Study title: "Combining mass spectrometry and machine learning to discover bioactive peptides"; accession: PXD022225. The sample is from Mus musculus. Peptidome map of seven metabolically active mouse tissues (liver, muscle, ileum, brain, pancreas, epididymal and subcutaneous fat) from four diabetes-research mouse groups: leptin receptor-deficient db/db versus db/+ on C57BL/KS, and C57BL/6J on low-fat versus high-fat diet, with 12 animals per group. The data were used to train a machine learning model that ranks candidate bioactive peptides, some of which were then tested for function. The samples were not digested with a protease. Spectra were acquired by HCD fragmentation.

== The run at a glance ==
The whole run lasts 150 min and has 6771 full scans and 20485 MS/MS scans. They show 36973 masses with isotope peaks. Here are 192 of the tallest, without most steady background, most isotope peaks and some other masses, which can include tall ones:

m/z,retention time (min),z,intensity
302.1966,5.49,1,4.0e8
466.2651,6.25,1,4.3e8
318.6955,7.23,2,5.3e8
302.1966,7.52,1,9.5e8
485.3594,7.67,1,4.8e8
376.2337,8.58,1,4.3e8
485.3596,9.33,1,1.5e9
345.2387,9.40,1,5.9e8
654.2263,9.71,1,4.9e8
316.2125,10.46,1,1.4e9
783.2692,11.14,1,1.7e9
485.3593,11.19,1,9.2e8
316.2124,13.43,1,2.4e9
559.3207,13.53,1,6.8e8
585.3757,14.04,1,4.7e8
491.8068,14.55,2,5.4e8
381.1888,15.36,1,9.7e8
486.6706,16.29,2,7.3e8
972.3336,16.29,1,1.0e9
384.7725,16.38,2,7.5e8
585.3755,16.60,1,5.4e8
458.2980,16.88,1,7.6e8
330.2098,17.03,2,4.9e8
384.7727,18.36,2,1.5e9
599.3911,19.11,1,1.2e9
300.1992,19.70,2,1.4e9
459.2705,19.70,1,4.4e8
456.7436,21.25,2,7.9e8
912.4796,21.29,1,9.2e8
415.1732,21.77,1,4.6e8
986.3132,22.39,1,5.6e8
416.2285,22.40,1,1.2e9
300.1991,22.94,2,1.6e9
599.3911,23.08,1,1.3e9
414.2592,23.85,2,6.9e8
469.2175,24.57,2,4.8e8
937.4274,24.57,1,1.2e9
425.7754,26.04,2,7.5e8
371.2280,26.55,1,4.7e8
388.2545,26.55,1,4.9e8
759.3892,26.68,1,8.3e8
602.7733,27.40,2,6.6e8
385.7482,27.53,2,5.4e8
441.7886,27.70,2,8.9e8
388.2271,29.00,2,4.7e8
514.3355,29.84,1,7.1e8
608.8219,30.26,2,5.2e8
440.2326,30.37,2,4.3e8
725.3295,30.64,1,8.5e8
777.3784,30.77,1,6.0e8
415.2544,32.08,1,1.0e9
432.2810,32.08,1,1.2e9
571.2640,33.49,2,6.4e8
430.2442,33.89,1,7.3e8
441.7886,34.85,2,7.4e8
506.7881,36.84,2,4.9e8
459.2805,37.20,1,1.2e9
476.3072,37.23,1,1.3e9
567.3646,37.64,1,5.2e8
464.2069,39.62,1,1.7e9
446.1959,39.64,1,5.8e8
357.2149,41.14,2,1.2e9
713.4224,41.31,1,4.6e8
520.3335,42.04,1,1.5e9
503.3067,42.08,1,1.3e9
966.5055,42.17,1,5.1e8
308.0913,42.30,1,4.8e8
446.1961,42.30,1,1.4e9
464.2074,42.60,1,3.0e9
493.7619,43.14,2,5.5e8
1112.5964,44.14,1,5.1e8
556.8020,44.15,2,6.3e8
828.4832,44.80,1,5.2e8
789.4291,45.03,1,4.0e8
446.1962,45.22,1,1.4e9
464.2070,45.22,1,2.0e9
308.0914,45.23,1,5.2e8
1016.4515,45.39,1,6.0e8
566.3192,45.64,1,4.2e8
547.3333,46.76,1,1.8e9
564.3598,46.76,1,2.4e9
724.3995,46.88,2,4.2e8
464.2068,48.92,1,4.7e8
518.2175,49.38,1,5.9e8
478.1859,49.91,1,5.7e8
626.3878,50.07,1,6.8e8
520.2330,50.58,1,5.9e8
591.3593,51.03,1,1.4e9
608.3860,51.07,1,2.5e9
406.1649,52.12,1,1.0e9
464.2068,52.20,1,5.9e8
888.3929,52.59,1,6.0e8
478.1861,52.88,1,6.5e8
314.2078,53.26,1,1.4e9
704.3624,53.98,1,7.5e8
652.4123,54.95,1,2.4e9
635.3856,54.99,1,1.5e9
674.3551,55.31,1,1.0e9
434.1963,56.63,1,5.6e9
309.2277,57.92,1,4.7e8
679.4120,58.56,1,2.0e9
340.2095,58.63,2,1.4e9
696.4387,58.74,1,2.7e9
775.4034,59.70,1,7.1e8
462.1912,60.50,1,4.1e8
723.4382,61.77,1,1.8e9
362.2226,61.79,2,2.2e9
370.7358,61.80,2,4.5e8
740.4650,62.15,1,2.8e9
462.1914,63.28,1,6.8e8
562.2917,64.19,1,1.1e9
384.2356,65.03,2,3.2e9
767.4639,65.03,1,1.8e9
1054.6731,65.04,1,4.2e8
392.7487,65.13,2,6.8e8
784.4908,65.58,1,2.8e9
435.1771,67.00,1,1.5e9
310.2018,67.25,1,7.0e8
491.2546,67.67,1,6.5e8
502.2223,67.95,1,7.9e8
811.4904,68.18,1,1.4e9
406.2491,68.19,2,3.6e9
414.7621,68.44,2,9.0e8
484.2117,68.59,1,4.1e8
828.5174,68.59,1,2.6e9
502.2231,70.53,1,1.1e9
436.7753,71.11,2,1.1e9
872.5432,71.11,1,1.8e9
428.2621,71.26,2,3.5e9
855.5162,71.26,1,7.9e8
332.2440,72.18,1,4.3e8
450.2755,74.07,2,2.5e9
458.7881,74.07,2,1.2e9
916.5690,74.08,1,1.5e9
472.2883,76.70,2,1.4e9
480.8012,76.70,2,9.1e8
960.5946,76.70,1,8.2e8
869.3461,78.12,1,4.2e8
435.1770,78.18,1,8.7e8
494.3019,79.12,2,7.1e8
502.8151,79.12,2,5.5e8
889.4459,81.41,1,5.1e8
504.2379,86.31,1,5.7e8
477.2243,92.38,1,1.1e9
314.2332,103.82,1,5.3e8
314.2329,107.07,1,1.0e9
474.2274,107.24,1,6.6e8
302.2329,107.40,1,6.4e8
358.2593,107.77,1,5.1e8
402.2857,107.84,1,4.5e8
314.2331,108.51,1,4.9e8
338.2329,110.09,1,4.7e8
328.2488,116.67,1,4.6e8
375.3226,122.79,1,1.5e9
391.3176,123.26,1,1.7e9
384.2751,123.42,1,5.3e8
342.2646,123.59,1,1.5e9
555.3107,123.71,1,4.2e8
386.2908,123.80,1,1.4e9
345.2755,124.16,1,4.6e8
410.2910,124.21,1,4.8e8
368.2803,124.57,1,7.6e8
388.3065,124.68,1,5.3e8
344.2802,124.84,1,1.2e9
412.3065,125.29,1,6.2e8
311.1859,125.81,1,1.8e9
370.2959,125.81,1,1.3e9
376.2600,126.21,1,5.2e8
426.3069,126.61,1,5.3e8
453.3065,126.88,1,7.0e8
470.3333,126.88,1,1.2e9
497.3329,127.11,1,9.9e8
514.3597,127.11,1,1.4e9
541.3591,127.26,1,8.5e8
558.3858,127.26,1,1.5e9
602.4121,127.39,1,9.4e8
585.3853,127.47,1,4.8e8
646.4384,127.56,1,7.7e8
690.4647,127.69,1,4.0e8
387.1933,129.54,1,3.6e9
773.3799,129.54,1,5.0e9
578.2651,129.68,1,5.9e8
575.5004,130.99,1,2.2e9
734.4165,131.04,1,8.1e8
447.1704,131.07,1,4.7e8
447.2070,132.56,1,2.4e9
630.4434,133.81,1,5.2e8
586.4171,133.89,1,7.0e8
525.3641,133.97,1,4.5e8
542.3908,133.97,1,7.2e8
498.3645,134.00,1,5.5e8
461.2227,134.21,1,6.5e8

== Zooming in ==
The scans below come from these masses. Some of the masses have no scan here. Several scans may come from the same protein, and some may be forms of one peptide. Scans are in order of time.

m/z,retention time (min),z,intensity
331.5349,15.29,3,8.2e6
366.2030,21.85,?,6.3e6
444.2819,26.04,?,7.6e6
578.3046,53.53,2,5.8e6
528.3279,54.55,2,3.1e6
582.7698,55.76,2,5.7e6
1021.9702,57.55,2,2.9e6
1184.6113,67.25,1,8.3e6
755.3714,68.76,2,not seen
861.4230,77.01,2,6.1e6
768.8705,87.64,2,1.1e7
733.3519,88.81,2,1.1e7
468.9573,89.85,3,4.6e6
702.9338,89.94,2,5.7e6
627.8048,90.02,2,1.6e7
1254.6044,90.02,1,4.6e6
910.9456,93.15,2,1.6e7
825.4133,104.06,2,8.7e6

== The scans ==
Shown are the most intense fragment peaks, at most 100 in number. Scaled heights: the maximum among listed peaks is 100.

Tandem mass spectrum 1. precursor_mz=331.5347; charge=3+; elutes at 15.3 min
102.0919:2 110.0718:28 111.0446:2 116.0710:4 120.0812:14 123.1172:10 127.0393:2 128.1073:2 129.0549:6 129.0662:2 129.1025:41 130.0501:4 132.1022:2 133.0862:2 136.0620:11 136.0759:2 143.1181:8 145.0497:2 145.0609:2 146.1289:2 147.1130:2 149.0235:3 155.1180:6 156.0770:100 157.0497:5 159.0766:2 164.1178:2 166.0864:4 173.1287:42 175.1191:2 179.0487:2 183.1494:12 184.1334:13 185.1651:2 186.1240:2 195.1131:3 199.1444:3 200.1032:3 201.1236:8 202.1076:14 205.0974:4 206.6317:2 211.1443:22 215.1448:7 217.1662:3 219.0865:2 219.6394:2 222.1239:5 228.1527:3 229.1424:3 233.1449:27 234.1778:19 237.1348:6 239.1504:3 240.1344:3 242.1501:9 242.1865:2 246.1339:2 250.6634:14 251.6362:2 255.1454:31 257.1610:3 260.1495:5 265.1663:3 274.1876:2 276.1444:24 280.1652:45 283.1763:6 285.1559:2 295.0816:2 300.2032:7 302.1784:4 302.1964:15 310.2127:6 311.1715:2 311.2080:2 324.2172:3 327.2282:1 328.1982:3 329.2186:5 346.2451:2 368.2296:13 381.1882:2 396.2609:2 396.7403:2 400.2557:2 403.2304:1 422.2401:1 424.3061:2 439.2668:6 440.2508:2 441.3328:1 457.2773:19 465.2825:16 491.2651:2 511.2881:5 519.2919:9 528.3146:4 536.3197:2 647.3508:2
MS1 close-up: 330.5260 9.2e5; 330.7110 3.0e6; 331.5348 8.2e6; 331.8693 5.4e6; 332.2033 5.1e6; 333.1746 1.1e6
Assignment: SLKQAPLVH [almost certain, 99%]
Source protein: Clathrin light chain A (Clta, O08585)
Peaks accounted for:
| m/z | ion |
|---|---|
| 110.07 | Imm-H |
| 156.08 | y1 |
| 173.13 | a2 |
| 183.15 | int PL-CO |
| 200.10 | int QA |
| 201.12 | b2 |
| 211.14 | int PL |
| 229.14 | b4^2 |
| 233.14 | y4^2 |
| 237.13 | y2-H2O |
| 242.19 | int LK |
| 255.15 | y2 |
| 257.16 | int KQ |
| 310.21 | int PLV |
| 311.21 | b3-H2O |
| 328.20 | int KQA |
| 329.22 | b3 |
| 368.23 | y3 |
| 396.74 | y7^2 |
| 439.27 | b4-H2O |
| 440.25 | b4-NH3 |
| 457.28 | b4 |
| 465.28 | y4 |
| 511.29 | b5-NH3 |
| 528.31 | b5 |
| 536.32 | y5 |
| 647.35 | y6-NH3 |

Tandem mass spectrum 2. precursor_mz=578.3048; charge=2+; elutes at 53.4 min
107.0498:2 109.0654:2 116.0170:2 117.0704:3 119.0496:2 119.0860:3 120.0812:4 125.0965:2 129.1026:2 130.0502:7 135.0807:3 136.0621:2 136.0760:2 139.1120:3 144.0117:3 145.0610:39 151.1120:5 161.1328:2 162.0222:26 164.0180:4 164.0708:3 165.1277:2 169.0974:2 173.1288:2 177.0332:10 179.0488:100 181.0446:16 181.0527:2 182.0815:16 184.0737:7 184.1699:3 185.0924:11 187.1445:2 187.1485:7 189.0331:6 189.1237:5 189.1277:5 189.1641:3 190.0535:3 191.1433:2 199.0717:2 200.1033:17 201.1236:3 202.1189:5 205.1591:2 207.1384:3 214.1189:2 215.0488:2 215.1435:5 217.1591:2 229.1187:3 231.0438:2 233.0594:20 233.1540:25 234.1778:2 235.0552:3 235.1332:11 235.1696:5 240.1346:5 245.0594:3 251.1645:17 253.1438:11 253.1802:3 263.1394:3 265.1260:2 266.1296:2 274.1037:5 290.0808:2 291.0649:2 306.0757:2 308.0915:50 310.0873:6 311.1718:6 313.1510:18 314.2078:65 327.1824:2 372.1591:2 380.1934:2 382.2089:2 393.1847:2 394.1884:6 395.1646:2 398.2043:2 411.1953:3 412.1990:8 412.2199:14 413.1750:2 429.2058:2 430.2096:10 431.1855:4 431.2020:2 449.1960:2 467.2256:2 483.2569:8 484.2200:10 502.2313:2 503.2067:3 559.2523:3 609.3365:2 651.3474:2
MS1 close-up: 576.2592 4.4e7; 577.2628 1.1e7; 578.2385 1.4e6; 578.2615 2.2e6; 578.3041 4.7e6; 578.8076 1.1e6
Assignment: (ac)-AAQVAPAAASSLG [highly likely, 90%]
Source protein: AT-rich interactive domain-containing protein 1A (Arid1a, A2BH40)
Peaks accounted for:
| m/z | ion |
|---|---|
| 185.09 | b2 |
| 189.12 | y2 |
| 313.15 | b3 |
| 412.22 | b4 |
| 483.26 | b5 |
| 651.35 | b7 |

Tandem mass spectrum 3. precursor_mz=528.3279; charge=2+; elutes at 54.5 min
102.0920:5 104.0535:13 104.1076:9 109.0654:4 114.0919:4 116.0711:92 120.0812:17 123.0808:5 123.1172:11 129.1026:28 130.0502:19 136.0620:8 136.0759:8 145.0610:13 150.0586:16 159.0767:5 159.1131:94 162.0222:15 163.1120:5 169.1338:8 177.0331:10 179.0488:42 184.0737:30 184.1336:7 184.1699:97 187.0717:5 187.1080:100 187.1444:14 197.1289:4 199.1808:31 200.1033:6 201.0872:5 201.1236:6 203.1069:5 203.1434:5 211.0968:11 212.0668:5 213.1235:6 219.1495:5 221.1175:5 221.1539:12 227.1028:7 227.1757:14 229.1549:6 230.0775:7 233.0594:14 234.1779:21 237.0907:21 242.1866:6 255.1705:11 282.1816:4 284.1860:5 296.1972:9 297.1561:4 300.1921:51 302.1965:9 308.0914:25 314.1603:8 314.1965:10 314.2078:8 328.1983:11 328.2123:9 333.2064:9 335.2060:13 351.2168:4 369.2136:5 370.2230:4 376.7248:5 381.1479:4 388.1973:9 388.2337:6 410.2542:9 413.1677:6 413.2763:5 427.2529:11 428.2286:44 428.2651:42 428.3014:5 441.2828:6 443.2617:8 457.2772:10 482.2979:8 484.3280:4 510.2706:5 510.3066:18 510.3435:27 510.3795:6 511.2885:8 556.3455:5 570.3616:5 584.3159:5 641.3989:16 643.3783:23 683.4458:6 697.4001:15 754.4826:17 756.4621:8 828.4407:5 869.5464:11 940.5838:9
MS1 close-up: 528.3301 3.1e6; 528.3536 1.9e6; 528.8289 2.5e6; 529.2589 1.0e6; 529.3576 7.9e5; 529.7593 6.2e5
Assignment: SVLISLKQAP [almost certain, 99%]
Source protein: Clathrin light chain A (Clta, O08585)
Peaks accounted for:
| m/z | ion |
|---|---|
| 116.07 | y1 |
| 159.11 | a2 |
| 187.11 | b2 |
| 282.18 | b3-H2O |
| 296.20 | int LIS-H2O |
| 297.16 | y3-H2O |
| 300.19 | b3 |
| 314.21 | int LIS |
| 328.20 | int KQA |
| 370.22 | y7-NH3^2 |
| 413.28 | b4 |
| 441.28 | int LKQA |
| 443.26 | y4 |
| 457.28 | int SLKQ |
| 482.30 | b5-H2O |
| 556.35 | y5 |
| 643.38 | y6 |
| 756.46 | y7 |
| 869.55 | b8 |
| 940.58 | b9 |

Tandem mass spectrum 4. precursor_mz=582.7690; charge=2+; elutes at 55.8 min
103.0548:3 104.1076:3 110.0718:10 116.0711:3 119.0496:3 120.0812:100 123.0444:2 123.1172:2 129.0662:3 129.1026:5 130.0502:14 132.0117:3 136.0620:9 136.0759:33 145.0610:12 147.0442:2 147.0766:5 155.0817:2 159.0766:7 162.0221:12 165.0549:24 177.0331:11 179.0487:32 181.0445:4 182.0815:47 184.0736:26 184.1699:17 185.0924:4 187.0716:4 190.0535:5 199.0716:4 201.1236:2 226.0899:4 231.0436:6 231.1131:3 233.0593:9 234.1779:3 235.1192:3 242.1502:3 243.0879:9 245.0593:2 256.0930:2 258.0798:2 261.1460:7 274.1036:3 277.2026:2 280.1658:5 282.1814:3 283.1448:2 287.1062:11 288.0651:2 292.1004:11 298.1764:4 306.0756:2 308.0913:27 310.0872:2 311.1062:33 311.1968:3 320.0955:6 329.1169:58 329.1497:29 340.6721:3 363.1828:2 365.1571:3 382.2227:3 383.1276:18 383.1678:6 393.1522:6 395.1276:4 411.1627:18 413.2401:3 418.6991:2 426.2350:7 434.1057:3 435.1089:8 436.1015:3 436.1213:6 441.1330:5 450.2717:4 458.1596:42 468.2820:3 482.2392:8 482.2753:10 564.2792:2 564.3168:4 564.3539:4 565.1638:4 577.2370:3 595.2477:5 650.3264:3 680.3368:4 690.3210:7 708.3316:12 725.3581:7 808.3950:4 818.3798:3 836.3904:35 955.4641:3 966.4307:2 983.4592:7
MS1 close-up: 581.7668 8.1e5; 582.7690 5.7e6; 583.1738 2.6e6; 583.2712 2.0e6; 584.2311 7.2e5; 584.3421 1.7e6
Assignment: DASHPSLQFY [almost certain, 99%]
Source protein: Procathepsin L (Ctsl, P06797)
Peaks accounted for:
| m/z | ion |
|---|---|
| 110.07 | Imm-H |
| 120.08 | Imm-F |
| 136.08 | Imm-Y |
| 159.08 | a2 |
| 182.08 | y1 |
| 187.07 | b2 |
| 256.09 | b3-H2O |
| 274.10 | b3 |
| 280.17 | int PSL-H2O |
| 298.18 | int PSL |
| 329.15 | y2 |
| 383.17 | a4 |
| 393.15 | b4-H2O |
| 411.16 | b4 |
| 418.70 | b8^2 |
| 426.24 | int PSLQ |
| 577.24 | b6-H2O |
| 595.25 | b6 |
| 680.34 | a7 |
| 690.32 | b7-H2O |
| 708.33 | b7 |
| 808.40 | a8 |
| 818.38 | b8-H2O |
| 836.39 | b8 |
| 955.46 | a9 |
| 966.43 | b9-NH3 |
| 983.46 | b9 |

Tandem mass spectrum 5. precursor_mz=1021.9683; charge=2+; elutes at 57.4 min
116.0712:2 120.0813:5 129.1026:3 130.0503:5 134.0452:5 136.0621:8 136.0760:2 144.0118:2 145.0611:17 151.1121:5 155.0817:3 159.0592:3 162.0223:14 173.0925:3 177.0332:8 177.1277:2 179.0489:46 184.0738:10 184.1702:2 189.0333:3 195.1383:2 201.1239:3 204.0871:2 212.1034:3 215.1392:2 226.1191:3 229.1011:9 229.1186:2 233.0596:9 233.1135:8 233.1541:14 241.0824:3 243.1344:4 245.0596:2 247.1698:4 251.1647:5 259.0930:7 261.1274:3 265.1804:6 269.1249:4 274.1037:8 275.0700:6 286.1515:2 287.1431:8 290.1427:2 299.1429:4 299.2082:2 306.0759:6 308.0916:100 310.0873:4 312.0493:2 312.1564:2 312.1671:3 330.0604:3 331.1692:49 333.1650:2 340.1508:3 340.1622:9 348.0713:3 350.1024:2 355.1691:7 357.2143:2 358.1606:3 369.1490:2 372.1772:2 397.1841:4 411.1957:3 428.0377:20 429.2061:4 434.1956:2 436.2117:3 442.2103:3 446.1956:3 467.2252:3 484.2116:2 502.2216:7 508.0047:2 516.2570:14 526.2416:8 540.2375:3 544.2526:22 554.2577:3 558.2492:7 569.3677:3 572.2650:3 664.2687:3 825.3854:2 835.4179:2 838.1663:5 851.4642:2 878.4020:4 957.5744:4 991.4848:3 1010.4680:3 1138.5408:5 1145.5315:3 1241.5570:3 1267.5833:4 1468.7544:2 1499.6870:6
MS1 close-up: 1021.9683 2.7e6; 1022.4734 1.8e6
Assignment: GFPGGGAPPSGGASSGPTIEEVD [highly likely, 90%]
Source protein: Heat shock cognate 71 kDa protein (Hspa8, P63017)
Peaks accounted for:
| m/z | ion |
|---|---|
| 120.08 | Imm-F |
| 134.05 | y1 |
| 233.11 | y2 |
| 516.26 | a7 |
| 526.24 | b7-H2O |
| 544.25 | b7 |
| 825.39 | b10 |
| 1010.47 | b13 |
| 1241.56 | b16 |
| 1499.69 | y16 |

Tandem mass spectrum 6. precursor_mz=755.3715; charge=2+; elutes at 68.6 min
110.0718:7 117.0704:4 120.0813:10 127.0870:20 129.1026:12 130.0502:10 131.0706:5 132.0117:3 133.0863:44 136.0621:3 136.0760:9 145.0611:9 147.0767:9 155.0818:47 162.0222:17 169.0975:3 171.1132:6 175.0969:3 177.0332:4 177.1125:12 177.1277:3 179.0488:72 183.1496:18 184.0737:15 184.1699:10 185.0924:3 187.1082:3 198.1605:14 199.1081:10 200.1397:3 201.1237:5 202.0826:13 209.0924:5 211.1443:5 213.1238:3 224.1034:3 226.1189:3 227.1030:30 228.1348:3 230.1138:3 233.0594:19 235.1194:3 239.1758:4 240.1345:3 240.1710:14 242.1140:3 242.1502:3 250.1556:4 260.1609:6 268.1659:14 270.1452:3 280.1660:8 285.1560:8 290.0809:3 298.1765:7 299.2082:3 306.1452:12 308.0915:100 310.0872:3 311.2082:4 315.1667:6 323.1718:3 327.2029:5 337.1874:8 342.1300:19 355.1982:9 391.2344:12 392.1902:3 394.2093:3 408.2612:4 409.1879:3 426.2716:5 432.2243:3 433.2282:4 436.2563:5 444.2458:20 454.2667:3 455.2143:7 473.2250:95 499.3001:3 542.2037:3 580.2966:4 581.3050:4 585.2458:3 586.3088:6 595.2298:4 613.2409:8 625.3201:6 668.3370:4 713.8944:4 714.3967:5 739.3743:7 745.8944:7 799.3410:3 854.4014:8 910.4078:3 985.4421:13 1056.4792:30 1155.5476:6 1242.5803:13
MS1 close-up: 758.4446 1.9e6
Assignment: GPISVAMDASHPSLQ [almost certain, 99%]
Source protein: Procathepsin L (Ctsl, P06797)
Peaks accounted for:
| m/z | ion |
|---|---|
| 110.07 | Imm-H |
| 127.09 | a2 |
| 130.05 | y1-NH3 |
| 147.08 | y1 |
| 155.08 | b2 |
| 240.17 | a3 |
| 242.15 | y2-H2O |
| 250.16 | b3-H2O |
| 260.16 | y2 |
| 268.17 | b3 |
| 280.17 | int PIS-H2O |
| 298.18 | int PIS |
| 327.20 | a4 |
| 337.19 | b4-H2O |
| 355.20 | b4 |
| 426.27 | a5 |
| 436.26 | b5-H2O |
| 444.25 | y4 |
| 454.27 | b5 |
| 581.31 | y5 |
| 668.34 | y6 |
| 739.37 | y7 |
| 854.40 | y8 |
| 985.44 | y9 |
| 1056.48 | y10 |
| 1155.55 | y11 |
| 1242.58 | y12 |

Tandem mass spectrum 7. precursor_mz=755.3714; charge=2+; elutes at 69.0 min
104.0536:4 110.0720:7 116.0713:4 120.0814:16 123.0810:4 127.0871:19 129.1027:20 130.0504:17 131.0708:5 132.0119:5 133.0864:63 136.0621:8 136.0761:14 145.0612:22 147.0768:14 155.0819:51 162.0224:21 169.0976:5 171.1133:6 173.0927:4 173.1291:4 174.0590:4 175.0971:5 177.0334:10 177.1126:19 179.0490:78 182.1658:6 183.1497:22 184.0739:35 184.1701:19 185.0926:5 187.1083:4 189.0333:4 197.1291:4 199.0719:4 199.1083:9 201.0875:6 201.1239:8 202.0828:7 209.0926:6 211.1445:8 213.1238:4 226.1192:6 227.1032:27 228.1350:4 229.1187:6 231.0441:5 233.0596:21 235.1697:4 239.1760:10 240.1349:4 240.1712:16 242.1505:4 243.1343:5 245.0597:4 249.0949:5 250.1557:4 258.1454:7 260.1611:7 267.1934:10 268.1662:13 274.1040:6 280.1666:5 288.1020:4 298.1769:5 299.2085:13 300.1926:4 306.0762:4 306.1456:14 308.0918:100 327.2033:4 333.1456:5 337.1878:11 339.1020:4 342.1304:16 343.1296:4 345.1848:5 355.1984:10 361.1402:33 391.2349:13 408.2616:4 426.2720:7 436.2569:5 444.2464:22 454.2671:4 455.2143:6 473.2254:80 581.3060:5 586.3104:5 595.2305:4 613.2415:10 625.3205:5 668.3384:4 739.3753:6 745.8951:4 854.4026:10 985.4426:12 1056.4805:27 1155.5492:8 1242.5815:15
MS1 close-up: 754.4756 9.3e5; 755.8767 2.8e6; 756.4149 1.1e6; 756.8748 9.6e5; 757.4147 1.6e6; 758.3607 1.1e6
The same precursor as scan 6 and at about the same time. Shared peaks include scan 6's y5, y6, y7, y8, y9, y10, y11 and y12.
Assignment: GPISVAMDASHPSLQ [almost certain, 99%]
Source protein: Procathepsin L (Ctsl, P06797)
Peaks accounted for:
| m/z | ion |
|---|---|
| 104.05 | Imm-M |
| 110.07 | Imm-H |
| 127.09 | a2 |
| 130.05 | y1-NH3 |
| 147.08 | y1 |
| 155.08 | b2 |
| 240.13 | int SVA-H2O |
| 240.17 | a3 |
| 242.15 | y2-H2O |
| 243.13 | y2-NH3 |
| 250.16 | b3-H2O |
| 258.15 | int SVA |
| 260.16 | y2 |
| 268.17 | b3 |
| 274.10 | int DAS |
| 280.17 | int PIS-H2O |
| 298.18 | int PIS |
| 300.19 | int ISV |
| 327.20 | a4 |
| 337.19 | b4-H2O |
| 355.20 | b4 |
| 426.27 | a5 |
| 436.26 | b5-H2O |
| 444.25 | y4 |
| 454.27 | b5 |
| 581.31 | y5 |
| 668.34 | y6 |
| 739.38 | y7 |
| 854.40 | y8 |
| 985.44 | y9 |
| 1056.48 | y10 |
| 1155.55 | y11 |
| 1242.58 | y12 |

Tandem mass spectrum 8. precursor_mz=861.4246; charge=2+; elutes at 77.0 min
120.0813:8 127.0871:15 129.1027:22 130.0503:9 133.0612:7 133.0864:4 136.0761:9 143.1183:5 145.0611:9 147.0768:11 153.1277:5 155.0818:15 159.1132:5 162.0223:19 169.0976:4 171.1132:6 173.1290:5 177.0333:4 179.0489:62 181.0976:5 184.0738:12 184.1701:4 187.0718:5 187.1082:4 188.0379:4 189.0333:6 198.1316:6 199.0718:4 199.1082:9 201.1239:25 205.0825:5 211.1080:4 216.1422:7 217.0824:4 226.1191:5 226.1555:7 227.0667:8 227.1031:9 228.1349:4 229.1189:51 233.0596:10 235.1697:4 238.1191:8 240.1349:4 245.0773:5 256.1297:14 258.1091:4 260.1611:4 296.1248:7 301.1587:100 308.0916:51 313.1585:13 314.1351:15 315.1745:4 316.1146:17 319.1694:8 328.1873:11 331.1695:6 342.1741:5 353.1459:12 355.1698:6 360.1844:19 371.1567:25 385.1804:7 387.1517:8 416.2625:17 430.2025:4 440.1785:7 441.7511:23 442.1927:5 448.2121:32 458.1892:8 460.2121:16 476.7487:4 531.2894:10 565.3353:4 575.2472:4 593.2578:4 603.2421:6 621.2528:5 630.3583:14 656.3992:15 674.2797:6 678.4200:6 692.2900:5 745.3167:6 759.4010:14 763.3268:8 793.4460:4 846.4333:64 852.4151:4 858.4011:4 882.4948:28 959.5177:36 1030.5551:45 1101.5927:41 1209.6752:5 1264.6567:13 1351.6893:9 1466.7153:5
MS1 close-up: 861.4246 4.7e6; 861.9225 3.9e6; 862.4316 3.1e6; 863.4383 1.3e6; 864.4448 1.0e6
Assignment: GPTDSYAAISEVDRLQ [almost certain, 99%]
Source protein: Clathrin light chain A (Clta, O08585)
Peaks accounted for:
| m/z | ion |
|---|---|
| 127.09 | a2 |
| 130.05 | y1-NH3 |
| 136.08 | Imm-Y |
| 147.08 | y1 |
| 155.08 | b2 |
| 228.13 | a3 |
| 238.12 | b3-H2O |
| 256.13 | b3 |
| 260.16 | y2 |
| 296.12 | int PTD-H2O |
| 314.14 | int PTD |
| 353.15 | b4-H2O |
| 371.16 | b4 |
| 416.26 | y3 |
| 440.18 | b5-H2O |
| 458.19 | b5 |
| 531.29 | y4 |
| 593.26 | a6 |
| 603.24 | b6-H2O |
| 621.25 | b6 |
| 630.36 | y5 |
| 674.28 | b7-H2O |
| 692.29 | b7 |
| 745.32 | b8-H2O |
| 759.40 | y6 |
| 763.33 | b8 |
| 846.43 | y7 |
| 852.42 | p-H2O^2 |
| 858.40 | b9-H2O |
| 959.52 | y8 |
| 1030.56 | y9 |
| 1101.59 | y10 |
| 1264.66 | y11 |
| 1351.69 | y12 |
| 1466.72 | y13 |

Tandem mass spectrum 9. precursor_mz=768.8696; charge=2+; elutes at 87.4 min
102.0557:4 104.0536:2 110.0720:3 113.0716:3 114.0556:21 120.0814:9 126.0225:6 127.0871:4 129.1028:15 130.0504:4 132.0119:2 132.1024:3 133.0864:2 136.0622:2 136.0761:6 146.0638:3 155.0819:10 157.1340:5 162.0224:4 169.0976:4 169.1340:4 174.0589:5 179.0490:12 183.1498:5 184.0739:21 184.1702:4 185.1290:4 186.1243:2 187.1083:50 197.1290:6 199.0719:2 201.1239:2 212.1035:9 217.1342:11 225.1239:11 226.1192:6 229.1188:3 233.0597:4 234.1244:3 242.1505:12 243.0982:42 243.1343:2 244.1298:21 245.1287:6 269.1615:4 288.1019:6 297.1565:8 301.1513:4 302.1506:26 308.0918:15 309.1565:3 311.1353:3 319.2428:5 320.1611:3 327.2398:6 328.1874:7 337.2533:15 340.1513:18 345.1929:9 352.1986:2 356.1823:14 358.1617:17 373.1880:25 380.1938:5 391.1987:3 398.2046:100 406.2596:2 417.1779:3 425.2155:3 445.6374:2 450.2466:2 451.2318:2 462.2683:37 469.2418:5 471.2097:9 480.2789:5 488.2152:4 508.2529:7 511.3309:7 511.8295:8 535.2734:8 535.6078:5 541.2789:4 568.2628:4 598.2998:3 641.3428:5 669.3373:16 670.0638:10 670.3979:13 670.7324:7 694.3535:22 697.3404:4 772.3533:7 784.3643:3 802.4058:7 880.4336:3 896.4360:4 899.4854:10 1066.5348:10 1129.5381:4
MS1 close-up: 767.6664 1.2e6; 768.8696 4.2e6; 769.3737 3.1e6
Assignment: (ac)-AELDPFGAPAGAPGGPA [almost certain, 99%]
Source protein: Clathrin light chain A (Clta, O08585)
Peaks accounted for:
| m/z | ion |
|---|---|
| 102.06 | Imm-E |
| 114.06 | b1 |
| 120.08 | Imm-F |
| 169.10 | y2-H2O |
| 187.11 | y2 |
| 212.10 | int PGG |
| 226.12 | y3-H2O |
| 243.10 | b2 |
| 244.13 | y3 |
| 297.16 | int GAPA |
| 301.15 | y4 |
| 302.15 | int PFG |
| 309.16 | int PGGP |
| 328.19 | a3 |
| 340.15 | int ELD-H2O |
| 356.18 | b3 |
| 358.16 | int ELD |
| 373.19 | int PFGA |
| 398.20 | y5 |
| 417.18 | int DPFG |
| 451.23 | int PAGAPG |
| 469.24 | y6 |
| 471.21 | b4 |
| 541.28 | int PFGAPA |
| 568.26 | b5 |
| 694.35 | y9 |
| 772.35 | b7 |
| 1066.53 | y13 |

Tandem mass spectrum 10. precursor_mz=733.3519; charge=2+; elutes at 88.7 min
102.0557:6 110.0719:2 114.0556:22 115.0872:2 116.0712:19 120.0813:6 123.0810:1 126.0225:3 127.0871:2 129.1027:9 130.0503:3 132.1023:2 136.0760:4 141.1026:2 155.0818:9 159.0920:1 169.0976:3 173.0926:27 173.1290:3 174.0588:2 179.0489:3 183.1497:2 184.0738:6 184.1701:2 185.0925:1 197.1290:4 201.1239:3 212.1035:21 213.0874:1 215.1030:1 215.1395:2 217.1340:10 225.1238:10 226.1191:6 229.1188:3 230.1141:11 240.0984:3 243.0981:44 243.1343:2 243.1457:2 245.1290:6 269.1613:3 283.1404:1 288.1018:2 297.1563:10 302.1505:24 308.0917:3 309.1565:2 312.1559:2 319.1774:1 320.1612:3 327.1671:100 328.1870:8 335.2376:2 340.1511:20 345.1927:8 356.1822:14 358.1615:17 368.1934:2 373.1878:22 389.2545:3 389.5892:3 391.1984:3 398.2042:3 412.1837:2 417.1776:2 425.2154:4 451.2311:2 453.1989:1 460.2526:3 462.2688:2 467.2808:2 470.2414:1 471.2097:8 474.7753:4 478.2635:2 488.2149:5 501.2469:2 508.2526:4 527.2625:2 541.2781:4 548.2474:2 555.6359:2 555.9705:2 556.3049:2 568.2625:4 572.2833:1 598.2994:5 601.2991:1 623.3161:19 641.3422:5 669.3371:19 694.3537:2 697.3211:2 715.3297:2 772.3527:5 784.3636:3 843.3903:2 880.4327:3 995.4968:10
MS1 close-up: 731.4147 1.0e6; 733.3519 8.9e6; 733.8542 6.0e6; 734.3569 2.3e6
Against scan 9, this peptide measures about 71.04 Da lighter. Recurring here: that scan's b1, b2, b3, b4, b5 and b7. Shifted by that mass: scan 9's y2 to 116.07 (y1 here), y3 to 173.09 (y2 here), y4 to 230.11 (y3 here), y5 to 327.17 (y4 here), y6 to 398.20 (y5 here).
Assignment: (ac)-AELDPFGAPAGAPGGP [almost certain, 99%]
Source protein: Clathrin light chain A (Clta, O08585)
Peaks accounted for:
| m/z | ion |
|---|---|
| 102.06 | Imm-E |
| 114.06 | b1 |
| 116.07 | y1 |
| 120.08 | Imm-F |
| 141.10 | int AP-CO |
| 155.08 | y2-H2O |
| 169.10 | int AP |
| 173.09 | y2 |
| 185.09 | int DP-CO |
| 201.12 | int LD-CO |
| 212.10 | y3-H2O |
| 213.09 | int DP |
| 215.10 | a2 |
| 215.14 | int EL-CO |
| 217.13 | int PF-CO |
| 225.12 | int EL-H2O |
| 226.12 | int GAP |
| 229.12 | int LD |
| 230.11 | y3 |
| 243.10 | b2 |
| 243.13 | int EL |
| 245.13 | int PF |
| 283.14 | int GAPG |
| 297.16 | int GAPA |
| 302.15 | int PFG |
| 309.16 | y4-H2O |
| 327.17 | y4 |
| 328.19 | a3 |
| 340.15 | int ELD-H2O |
| 356.18 | b3 |
| 358.16 | int ELD |
| 373.19 | int PFGA |
| 398.20 | y5 |
| 417.18 | int DPFG |
| 451.23 | int PAGAPG |
| 453.20 | b4-H2O |
| 470.24 | int PFGAP |
| 471.21 | b4 |
| 541.28 | int PFGAPA |
| 568.26 | b5 |
| 623.32 | y8 |
| 694.35 | y9 |
| 697.32 | b6-H2O |
| 715.33 | b6 |
| 772.35 | b7 |
| 843.39 | b8 |
| 995.50 | y12 |

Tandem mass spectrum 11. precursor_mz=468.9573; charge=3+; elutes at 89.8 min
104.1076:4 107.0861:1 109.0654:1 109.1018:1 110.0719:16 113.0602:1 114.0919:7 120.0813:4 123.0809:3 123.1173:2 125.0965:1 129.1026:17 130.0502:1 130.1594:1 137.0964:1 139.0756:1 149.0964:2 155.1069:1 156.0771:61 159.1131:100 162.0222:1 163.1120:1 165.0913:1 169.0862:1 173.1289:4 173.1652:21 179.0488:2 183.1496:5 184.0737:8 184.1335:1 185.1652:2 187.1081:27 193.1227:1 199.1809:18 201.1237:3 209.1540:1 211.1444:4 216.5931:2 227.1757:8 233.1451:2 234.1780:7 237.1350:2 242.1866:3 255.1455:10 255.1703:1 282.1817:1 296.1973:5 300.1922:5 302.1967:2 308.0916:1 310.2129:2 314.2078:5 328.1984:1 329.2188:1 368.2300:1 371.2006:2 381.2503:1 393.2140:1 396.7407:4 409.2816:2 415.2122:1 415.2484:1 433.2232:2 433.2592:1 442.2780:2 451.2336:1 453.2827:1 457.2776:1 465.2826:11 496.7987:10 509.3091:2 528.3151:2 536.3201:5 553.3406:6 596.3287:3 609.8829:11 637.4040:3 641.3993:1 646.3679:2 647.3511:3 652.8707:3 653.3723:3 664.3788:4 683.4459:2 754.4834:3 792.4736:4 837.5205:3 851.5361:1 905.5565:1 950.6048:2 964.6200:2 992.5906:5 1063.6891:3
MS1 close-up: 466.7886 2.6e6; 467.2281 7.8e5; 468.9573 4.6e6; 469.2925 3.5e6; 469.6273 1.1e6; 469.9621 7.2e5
Compared with scan 3, the neutral mass is about 349.21 Da heavier. The peaks in common include that scan's b2 and b3. Moved by the same mass: that scan's y1 to 465.28 (y4 here), y4 to 792.47 (y7 here), y5 to 905.56 (y8 here), y6 to 992.59 (y9 here).
Assignment: SVLISLKQAPLVH [almost certain, 99%]
Source protein: Clathrin light chain A (Clta, O08585)
Peaks accounted for:
| m/z | ion |
|---|---|
| 110.07 | Imm-H |
| 156.08 | y1 |
| 159.11 | a2 |
| 173.13 | int IS-CO |
| 183.15 | int PL-CO |
| 187.11 | b2 |
| 199.18 | int LI-CO |
| 201.12 | int IS |
| 211.14 | int PL |
| 227.18 | int LI |
| 233.15 | y4^2 |
| 237.14 | y2-H2O |
| 242.19 | int LK |
| 255.15 | y2 |
| 282.18 | b3-H2O |
| 296.20 | int LIS-H2O |
| 300.19 | b3 |
| 310.21 | int PLV |
| 314.21 | int LIS |
| 328.20 | int KQA |
| 329.22 | int SLK |
| 368.23 | y3 |
| 381.25 | int APLV |
| 396.74 | y7^2 |
| 453.28 | y8^2 |
| 457.28 | int SLKQ |
| 465.28 | y4 |
| 496.80 | y9^2 |
| 536.32 | y5 |
| 553.34 | y10^2 |
| 609.88 | y11^2 |
| 647.35 | y6-NH3 |
| 664.38 | y6 |
| 792.47 | y7 |
| 851.54 | b8-H2O |
| 905.56 | y8 |
| 992.59 | y9 |

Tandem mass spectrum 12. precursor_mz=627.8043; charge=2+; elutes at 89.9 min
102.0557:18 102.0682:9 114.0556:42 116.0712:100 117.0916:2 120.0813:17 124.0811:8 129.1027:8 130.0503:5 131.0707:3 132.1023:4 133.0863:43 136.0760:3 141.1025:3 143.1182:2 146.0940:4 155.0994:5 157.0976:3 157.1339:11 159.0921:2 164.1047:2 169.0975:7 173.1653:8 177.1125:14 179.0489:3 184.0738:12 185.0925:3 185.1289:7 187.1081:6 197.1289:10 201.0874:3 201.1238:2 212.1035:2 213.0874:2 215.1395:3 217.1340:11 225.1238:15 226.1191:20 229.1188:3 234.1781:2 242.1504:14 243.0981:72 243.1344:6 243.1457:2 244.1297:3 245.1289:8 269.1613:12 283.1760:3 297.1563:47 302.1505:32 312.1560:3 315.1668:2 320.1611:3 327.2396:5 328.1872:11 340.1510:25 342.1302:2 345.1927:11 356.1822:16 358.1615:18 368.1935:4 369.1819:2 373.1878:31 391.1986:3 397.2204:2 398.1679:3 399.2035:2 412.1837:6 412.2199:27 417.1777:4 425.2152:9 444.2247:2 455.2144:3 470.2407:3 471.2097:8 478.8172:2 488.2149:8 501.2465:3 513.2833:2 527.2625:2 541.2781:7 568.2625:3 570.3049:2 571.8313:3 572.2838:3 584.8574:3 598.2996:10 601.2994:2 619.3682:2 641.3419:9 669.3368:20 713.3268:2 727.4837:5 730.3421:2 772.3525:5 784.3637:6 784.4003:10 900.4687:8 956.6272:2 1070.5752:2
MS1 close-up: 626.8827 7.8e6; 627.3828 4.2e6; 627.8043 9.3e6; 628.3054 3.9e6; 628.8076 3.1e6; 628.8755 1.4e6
Against scan 10, the neutral mass is about 211.10 Da lighter. The peaks in common include scan 10's b1, b2, b3, b4, b5, b7 and y1. Moved by the same mass: scan 10's y5 to 187.11 (y2 here), y8 to 412.22 (y5 here), y12 to 784.40 (y9 here).
Assignment: (ac)-AELDPFGAPAGAP [almost certain, 99%]
Source protein: Clathrin light chain A (Clta, O08585)
Peaks accounted for:
| m/z | ion |
|---|---|
| 102.06 | Imm-E |
| 114.06 | b1 |
| 116.07 | y1 |
| 120.08 | Imm-F |
| 169.10 | y2-H2O |
| 187.11 | y2 |
| 226.12 | y3-H2O |
| 243.10 | b2 |
| 244.13 | y3 |
| 297.16 | y4-H2O |
| 302.15 | int PFG |
| 315.17 | y4 |
| 328.19 | a3 |
| 340.15 | int ELD-H2O |
| 356.18 | b3 |
| 358.16 | int ELD |
| 373.19 | int PFGA |
| 412.22 | y5 |
| 417.18 | int DPFG |
| 455.21 | int ELDP |
| 470.24 | int PFGAP |
| 471.21 | b4 |
| 541.28 | int PFGAPA |
| 568.26 | b5 |
| 772.35 | b7 |
| 784.40 | y9 |

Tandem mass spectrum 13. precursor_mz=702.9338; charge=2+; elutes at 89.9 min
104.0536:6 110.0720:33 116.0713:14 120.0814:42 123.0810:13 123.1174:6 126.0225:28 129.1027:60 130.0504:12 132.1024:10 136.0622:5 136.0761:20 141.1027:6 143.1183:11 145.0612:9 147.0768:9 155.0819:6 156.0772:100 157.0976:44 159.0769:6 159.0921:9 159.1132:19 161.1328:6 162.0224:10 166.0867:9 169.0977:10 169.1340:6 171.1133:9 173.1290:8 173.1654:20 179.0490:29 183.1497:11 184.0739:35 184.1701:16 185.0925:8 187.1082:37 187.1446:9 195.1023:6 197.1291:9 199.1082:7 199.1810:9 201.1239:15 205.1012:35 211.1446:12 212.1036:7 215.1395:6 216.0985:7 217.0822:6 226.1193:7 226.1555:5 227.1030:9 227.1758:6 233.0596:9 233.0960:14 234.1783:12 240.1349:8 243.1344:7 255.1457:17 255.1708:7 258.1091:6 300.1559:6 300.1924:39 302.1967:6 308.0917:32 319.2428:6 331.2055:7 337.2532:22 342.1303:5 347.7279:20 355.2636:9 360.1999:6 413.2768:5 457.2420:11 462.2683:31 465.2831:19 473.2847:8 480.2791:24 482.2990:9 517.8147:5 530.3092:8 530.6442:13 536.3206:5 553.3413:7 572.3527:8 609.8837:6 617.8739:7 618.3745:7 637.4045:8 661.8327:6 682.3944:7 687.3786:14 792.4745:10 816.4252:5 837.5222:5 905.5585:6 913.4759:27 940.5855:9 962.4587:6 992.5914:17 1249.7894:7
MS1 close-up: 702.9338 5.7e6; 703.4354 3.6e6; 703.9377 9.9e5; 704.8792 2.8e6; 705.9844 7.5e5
The same neutral mass as scan 11, at another charge and at about the same time. Recurring here: that scan's y2, y4, y5, y7, y8, y9, y10^2 and y11^2.
Assignment: SVLISLKQAPLVH [almost certain, 99%]
Source protein: Clathrin light chain A (Clta, O08585)
Peaks accounted for:
| m/z | ion |
|---|---|
| 110.07 | Imm-H |
| 156.08 | y1 |
| 159.11 | a2 |
| 169.10 | b2-H2O |
| 187.11 | b2 |
| 255.15 | y2 |
| 300.19 | b3 |
| 413.28 | b4 |
| 465.28 | y4 |
| 482.30 | b5-H2O |
| 536.32 | y5 |
| 553.34 | y10^2 |
| 609.88 | y11^2 |
| 792.47 | y7 |
| 905.56 | y8 |
| 940.59 | b9 |
| 992.59 | y9 |
| 1249.79 | b12 |

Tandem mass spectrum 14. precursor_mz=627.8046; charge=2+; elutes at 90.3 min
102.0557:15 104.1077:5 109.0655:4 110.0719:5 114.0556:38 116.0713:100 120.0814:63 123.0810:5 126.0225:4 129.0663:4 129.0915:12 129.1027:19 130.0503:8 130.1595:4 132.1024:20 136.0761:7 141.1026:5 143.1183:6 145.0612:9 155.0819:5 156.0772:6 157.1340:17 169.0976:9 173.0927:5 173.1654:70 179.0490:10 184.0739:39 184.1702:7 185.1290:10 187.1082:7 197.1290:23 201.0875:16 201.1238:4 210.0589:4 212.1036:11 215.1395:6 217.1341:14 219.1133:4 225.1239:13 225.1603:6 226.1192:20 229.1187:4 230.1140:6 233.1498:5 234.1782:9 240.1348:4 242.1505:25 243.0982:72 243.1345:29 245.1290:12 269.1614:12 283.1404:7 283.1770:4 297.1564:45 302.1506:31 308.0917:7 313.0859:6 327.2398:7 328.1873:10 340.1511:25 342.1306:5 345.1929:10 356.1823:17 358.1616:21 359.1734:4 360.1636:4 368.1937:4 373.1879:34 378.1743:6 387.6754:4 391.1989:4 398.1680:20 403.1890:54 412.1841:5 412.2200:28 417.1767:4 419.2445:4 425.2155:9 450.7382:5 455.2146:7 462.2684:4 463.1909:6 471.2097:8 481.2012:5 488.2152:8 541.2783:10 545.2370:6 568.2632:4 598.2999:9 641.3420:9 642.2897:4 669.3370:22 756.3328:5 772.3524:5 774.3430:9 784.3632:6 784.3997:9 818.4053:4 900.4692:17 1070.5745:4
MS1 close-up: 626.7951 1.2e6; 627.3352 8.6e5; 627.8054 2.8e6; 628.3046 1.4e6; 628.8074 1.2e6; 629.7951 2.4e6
Same precursor as scan 12 and at about the same time. Shared peaks include that scan's b3, b4, b5, b7, y1, y2, y5 and y9.
Assignment: (ac)-AELDPFGAPAGAP [almost certain, 99%]
Source protein: Clathrin light chain A (Clta, O08585)
Peaks accounted for:
| m/z | ion |
|---|---|
| 102.06 | Imm-E |
| 114.06 | b1 |
| 116.07 | y1 |
| 120.08 | Imm-F |
| 169.10 | y2-H2O |
| 187.11 | y2 |
| 226.12 | y3-H2O |
| 240.13 | int APA |
| 243.10 | b2 |
| 297.16 | y4-H2O |
| 302.15 | int PFG |
| 328.19 | a3 |
| 340.15 | int ELD-H2O |
| 356.18 | b3 |
| 358.16 | int ELD |
| 373.19 | int PFGA |
| 412.22 | y5 |
| 417.18 | int DPFG |
| 455.21 | int ELDP |
| 471.21 | b4 |
| 541.28 | int PFGAPA |
| 568.26 | b5 |
| 772.35 | b7 |
| 784.40 | y9 |

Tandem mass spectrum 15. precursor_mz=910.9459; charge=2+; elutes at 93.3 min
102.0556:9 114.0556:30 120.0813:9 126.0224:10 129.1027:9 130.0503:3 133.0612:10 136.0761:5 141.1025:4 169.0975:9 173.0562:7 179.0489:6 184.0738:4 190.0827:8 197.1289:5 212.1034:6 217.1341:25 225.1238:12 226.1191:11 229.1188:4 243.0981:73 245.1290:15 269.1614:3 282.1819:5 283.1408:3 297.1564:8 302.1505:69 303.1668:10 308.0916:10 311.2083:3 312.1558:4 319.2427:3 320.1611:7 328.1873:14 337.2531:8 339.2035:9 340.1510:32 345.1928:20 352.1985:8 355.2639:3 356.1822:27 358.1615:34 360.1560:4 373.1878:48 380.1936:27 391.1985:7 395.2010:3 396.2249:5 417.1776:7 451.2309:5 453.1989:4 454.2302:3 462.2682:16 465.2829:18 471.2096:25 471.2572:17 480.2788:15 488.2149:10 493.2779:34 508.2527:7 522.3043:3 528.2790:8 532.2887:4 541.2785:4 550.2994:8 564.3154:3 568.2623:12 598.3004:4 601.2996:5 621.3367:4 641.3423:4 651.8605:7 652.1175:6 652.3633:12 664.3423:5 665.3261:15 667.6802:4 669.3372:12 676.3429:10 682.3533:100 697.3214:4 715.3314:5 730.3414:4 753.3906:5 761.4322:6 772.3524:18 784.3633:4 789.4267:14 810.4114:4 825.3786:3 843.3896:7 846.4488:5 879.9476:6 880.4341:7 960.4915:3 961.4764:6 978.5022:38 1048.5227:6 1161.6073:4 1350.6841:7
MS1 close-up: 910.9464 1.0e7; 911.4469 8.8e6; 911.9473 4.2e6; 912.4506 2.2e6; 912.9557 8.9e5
Relative to scan 9, the neutral mass is about 284.15 Da heavier. Recurring here: scan 9's b1, b2, b3, b4, b5 and b7. Moved by the same mass: scan 9's y2 to 471.26 (y5 here), y3 to 528.28 (y6 here), y5 to 682.35 (y8 here), y6 to 753.39 (y9 here), y9 to 978.50 (y12 here).
Assignment: (ac)-AELDPFGAPAGAPGGPALGN [almost certain, 99%]
Source protein: Clathrin light chain A (Clta, O08585)
Peaks accounted for:
| m/z | ion |
|---|---|
| 102.06 | Imm-E |
| 114.06 | b1 |
| 120.08 | Imm-F |
| 133.06 | y1 |
| 173.06 | y2-NH3 |
| 190.08 | y2 |
| 212.10 | int PGG |
| 226.12 | int GAP |
| 243.10 | b2 |
| 282.18 | int PAL |
| 283.14 | int GAPG |
| 297.16 | int GAPA |
| 302.15 | int PFG |
| 303.17 | y3 |
| 328.19 | a3 |
| 339.20 | int GPAL |
| 340.15 | int ELD-H2O |
| 356.18 | b3 |
| 358.16 | int ELD |
| 360.16 | int DPF |
| 373.19 | int PFGA |
| 380.19 | int PGGPA |
| 417.18 | int DPFG |
| 451.23 | int PAGAPG |
| 453.20 | b4-H2O |
| 454.23 | y5-NH3 |
| 471.21 | b4 |
| 471.26 | y5 |
| 493.28 | int PGGPAL |
| 528.28 | y6 |
| 541.28 | int PFGAPA |
| 568.26 | b5 |
| 665.33 | y8-NH3 |
| 682.35 | y8 |
| 697.32 | b6-H2O |
| 715.33 | b6 |
| 753.39 | y9 |
| 772.35 | b7 |
| 810.41 | y10 |
| 825.38 | b8-H2O |
| 843.39 | b8 |
| 961.48 | y12-NH3 |
| 978.50 | y12 |
| 1350.68 | y16 |

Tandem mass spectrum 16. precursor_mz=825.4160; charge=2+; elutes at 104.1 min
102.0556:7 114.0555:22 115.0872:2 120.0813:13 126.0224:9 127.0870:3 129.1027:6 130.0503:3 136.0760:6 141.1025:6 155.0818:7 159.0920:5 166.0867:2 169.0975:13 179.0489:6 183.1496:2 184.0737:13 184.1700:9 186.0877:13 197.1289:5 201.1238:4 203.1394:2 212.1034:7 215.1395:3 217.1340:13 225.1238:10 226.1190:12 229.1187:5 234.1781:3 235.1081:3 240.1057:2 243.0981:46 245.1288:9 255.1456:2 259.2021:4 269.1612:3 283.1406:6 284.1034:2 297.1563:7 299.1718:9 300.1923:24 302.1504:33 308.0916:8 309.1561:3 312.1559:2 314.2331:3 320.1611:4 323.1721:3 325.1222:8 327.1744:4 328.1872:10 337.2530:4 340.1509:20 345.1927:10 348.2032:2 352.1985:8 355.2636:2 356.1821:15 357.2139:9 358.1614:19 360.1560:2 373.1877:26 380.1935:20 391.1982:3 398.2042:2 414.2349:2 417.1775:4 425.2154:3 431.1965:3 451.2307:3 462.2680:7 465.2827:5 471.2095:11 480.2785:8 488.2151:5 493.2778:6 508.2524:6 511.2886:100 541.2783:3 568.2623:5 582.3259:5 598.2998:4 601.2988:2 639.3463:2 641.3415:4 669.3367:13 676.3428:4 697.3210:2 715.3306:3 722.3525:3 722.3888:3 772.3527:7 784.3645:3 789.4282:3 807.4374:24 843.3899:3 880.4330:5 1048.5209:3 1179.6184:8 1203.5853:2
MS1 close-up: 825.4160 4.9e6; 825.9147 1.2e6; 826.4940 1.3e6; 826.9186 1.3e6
Compared with scan 9, the neutral mass is about 113.09 Da heavier. Shared peaks include that scan's b1, b2, b3, b4, b5 and b7. Moved by the same mass: scan 9's y2 to 300.19 (y3 here), y3 to 357.21 (y4 here), y4 to 414.23 (y5 here), y5 to 511.29 (y6 here), y6 to 582.33 (y7 here).
Assignment: (ac)-AELDPFGAPAGAPGGPAL [almost certain, 99%]
Source protein: Clathrin light chain A (Clta, O08585)
Peaks accounted for:
| m/z | ion |
|---|---|
| 102.06 | Imm-E |
| 114.06 | b1 |
| 120.08 | Imm-F |
| 203.14 | y2 |
| 212.10 | int PGG |
| 226.12 | int GAP |
| 243.10 | b2 |
| 283.14 | int GAPG |
| 297.16 | int GAPA |
| 300.19 | y3 |
| 302.15 | int PFG |
| 309.16 | int PGGP |
| 328.19 | a3 |
| 340.15 | int ELD-H2O |
| 356.18 | b3 |
| 357.21 | y4 |
| 358.16 | int ELD |
| 360.16 | int DPF |
| 373.19 | int PFGA |
| 380.19 | int PGGPA |
| 414.23 | y5 |
| 417.18 | int DPFG |
| 451.23 | int PAGAPG |
| 471.21 | b4 |
| 511.29 | y6 |
| 541.28 | int PFGAPA |
| 568.26 | b5 |
| 582.33 | y7 |
| 639.35 | y8 |
| 697.32 | b6-H2O |
| 715.33 | b6 |
| 772.35 | b7 |
| 807.44 | y10 |
| 843.39 | b8 |
| 1179.62 | y14 |

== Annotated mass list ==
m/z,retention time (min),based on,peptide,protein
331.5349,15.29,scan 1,SLKQAPLVH,Clta
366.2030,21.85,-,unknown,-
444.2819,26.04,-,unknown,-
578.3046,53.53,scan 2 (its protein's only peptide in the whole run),(ac)-AAQVAPAAASSLG,Arid1a (rests on one peptide)
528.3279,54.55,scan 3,SVLISLKQAP,Clta
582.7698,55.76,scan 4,DASHPSLQFY,Ctsl
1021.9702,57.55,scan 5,GFPGGGAPPSGGASSGPTIEEVD,Hspa8
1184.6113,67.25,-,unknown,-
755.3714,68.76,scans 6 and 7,GPISVAMDASHPSLQ,Ctsl
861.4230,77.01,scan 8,GPTDSYAAISEVDRLQ,Clta
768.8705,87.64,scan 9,(ac)-AELDPFGAPAGAPGGPA,Clta
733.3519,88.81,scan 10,(ac)-AELDPFGAPAGAPGGP,Clta
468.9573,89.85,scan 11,SVLISLKQAPLVH,Clta
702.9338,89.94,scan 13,SVLISLKQAPLVH,Clta
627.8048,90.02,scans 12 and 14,(ac)-AELDPFGAPAGAP,Clta
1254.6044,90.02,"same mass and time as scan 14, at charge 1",(ac)-AELDPFGAPAGAP,Clta
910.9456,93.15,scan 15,(ac)-AELDPFGAPAGAPGGPALGN,Clta
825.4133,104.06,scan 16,(ac)-AELDPFGAPAGAPGGPAL,Clta

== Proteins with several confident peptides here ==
- Scans 1, 3, 8, 9, 10, 11, 12, 13, 14, 15 and 16: 9 peptides of Clathrin light chain A (Clta, O08585). These scans cover residues 2-21, 88-103 and 223-235 of its 235 residues.
- Scans 4, 6 and 7: 2 peptides of Procathepsin L (Ctsl, P06797). These scans cover residues 243-259 of its 334 residues.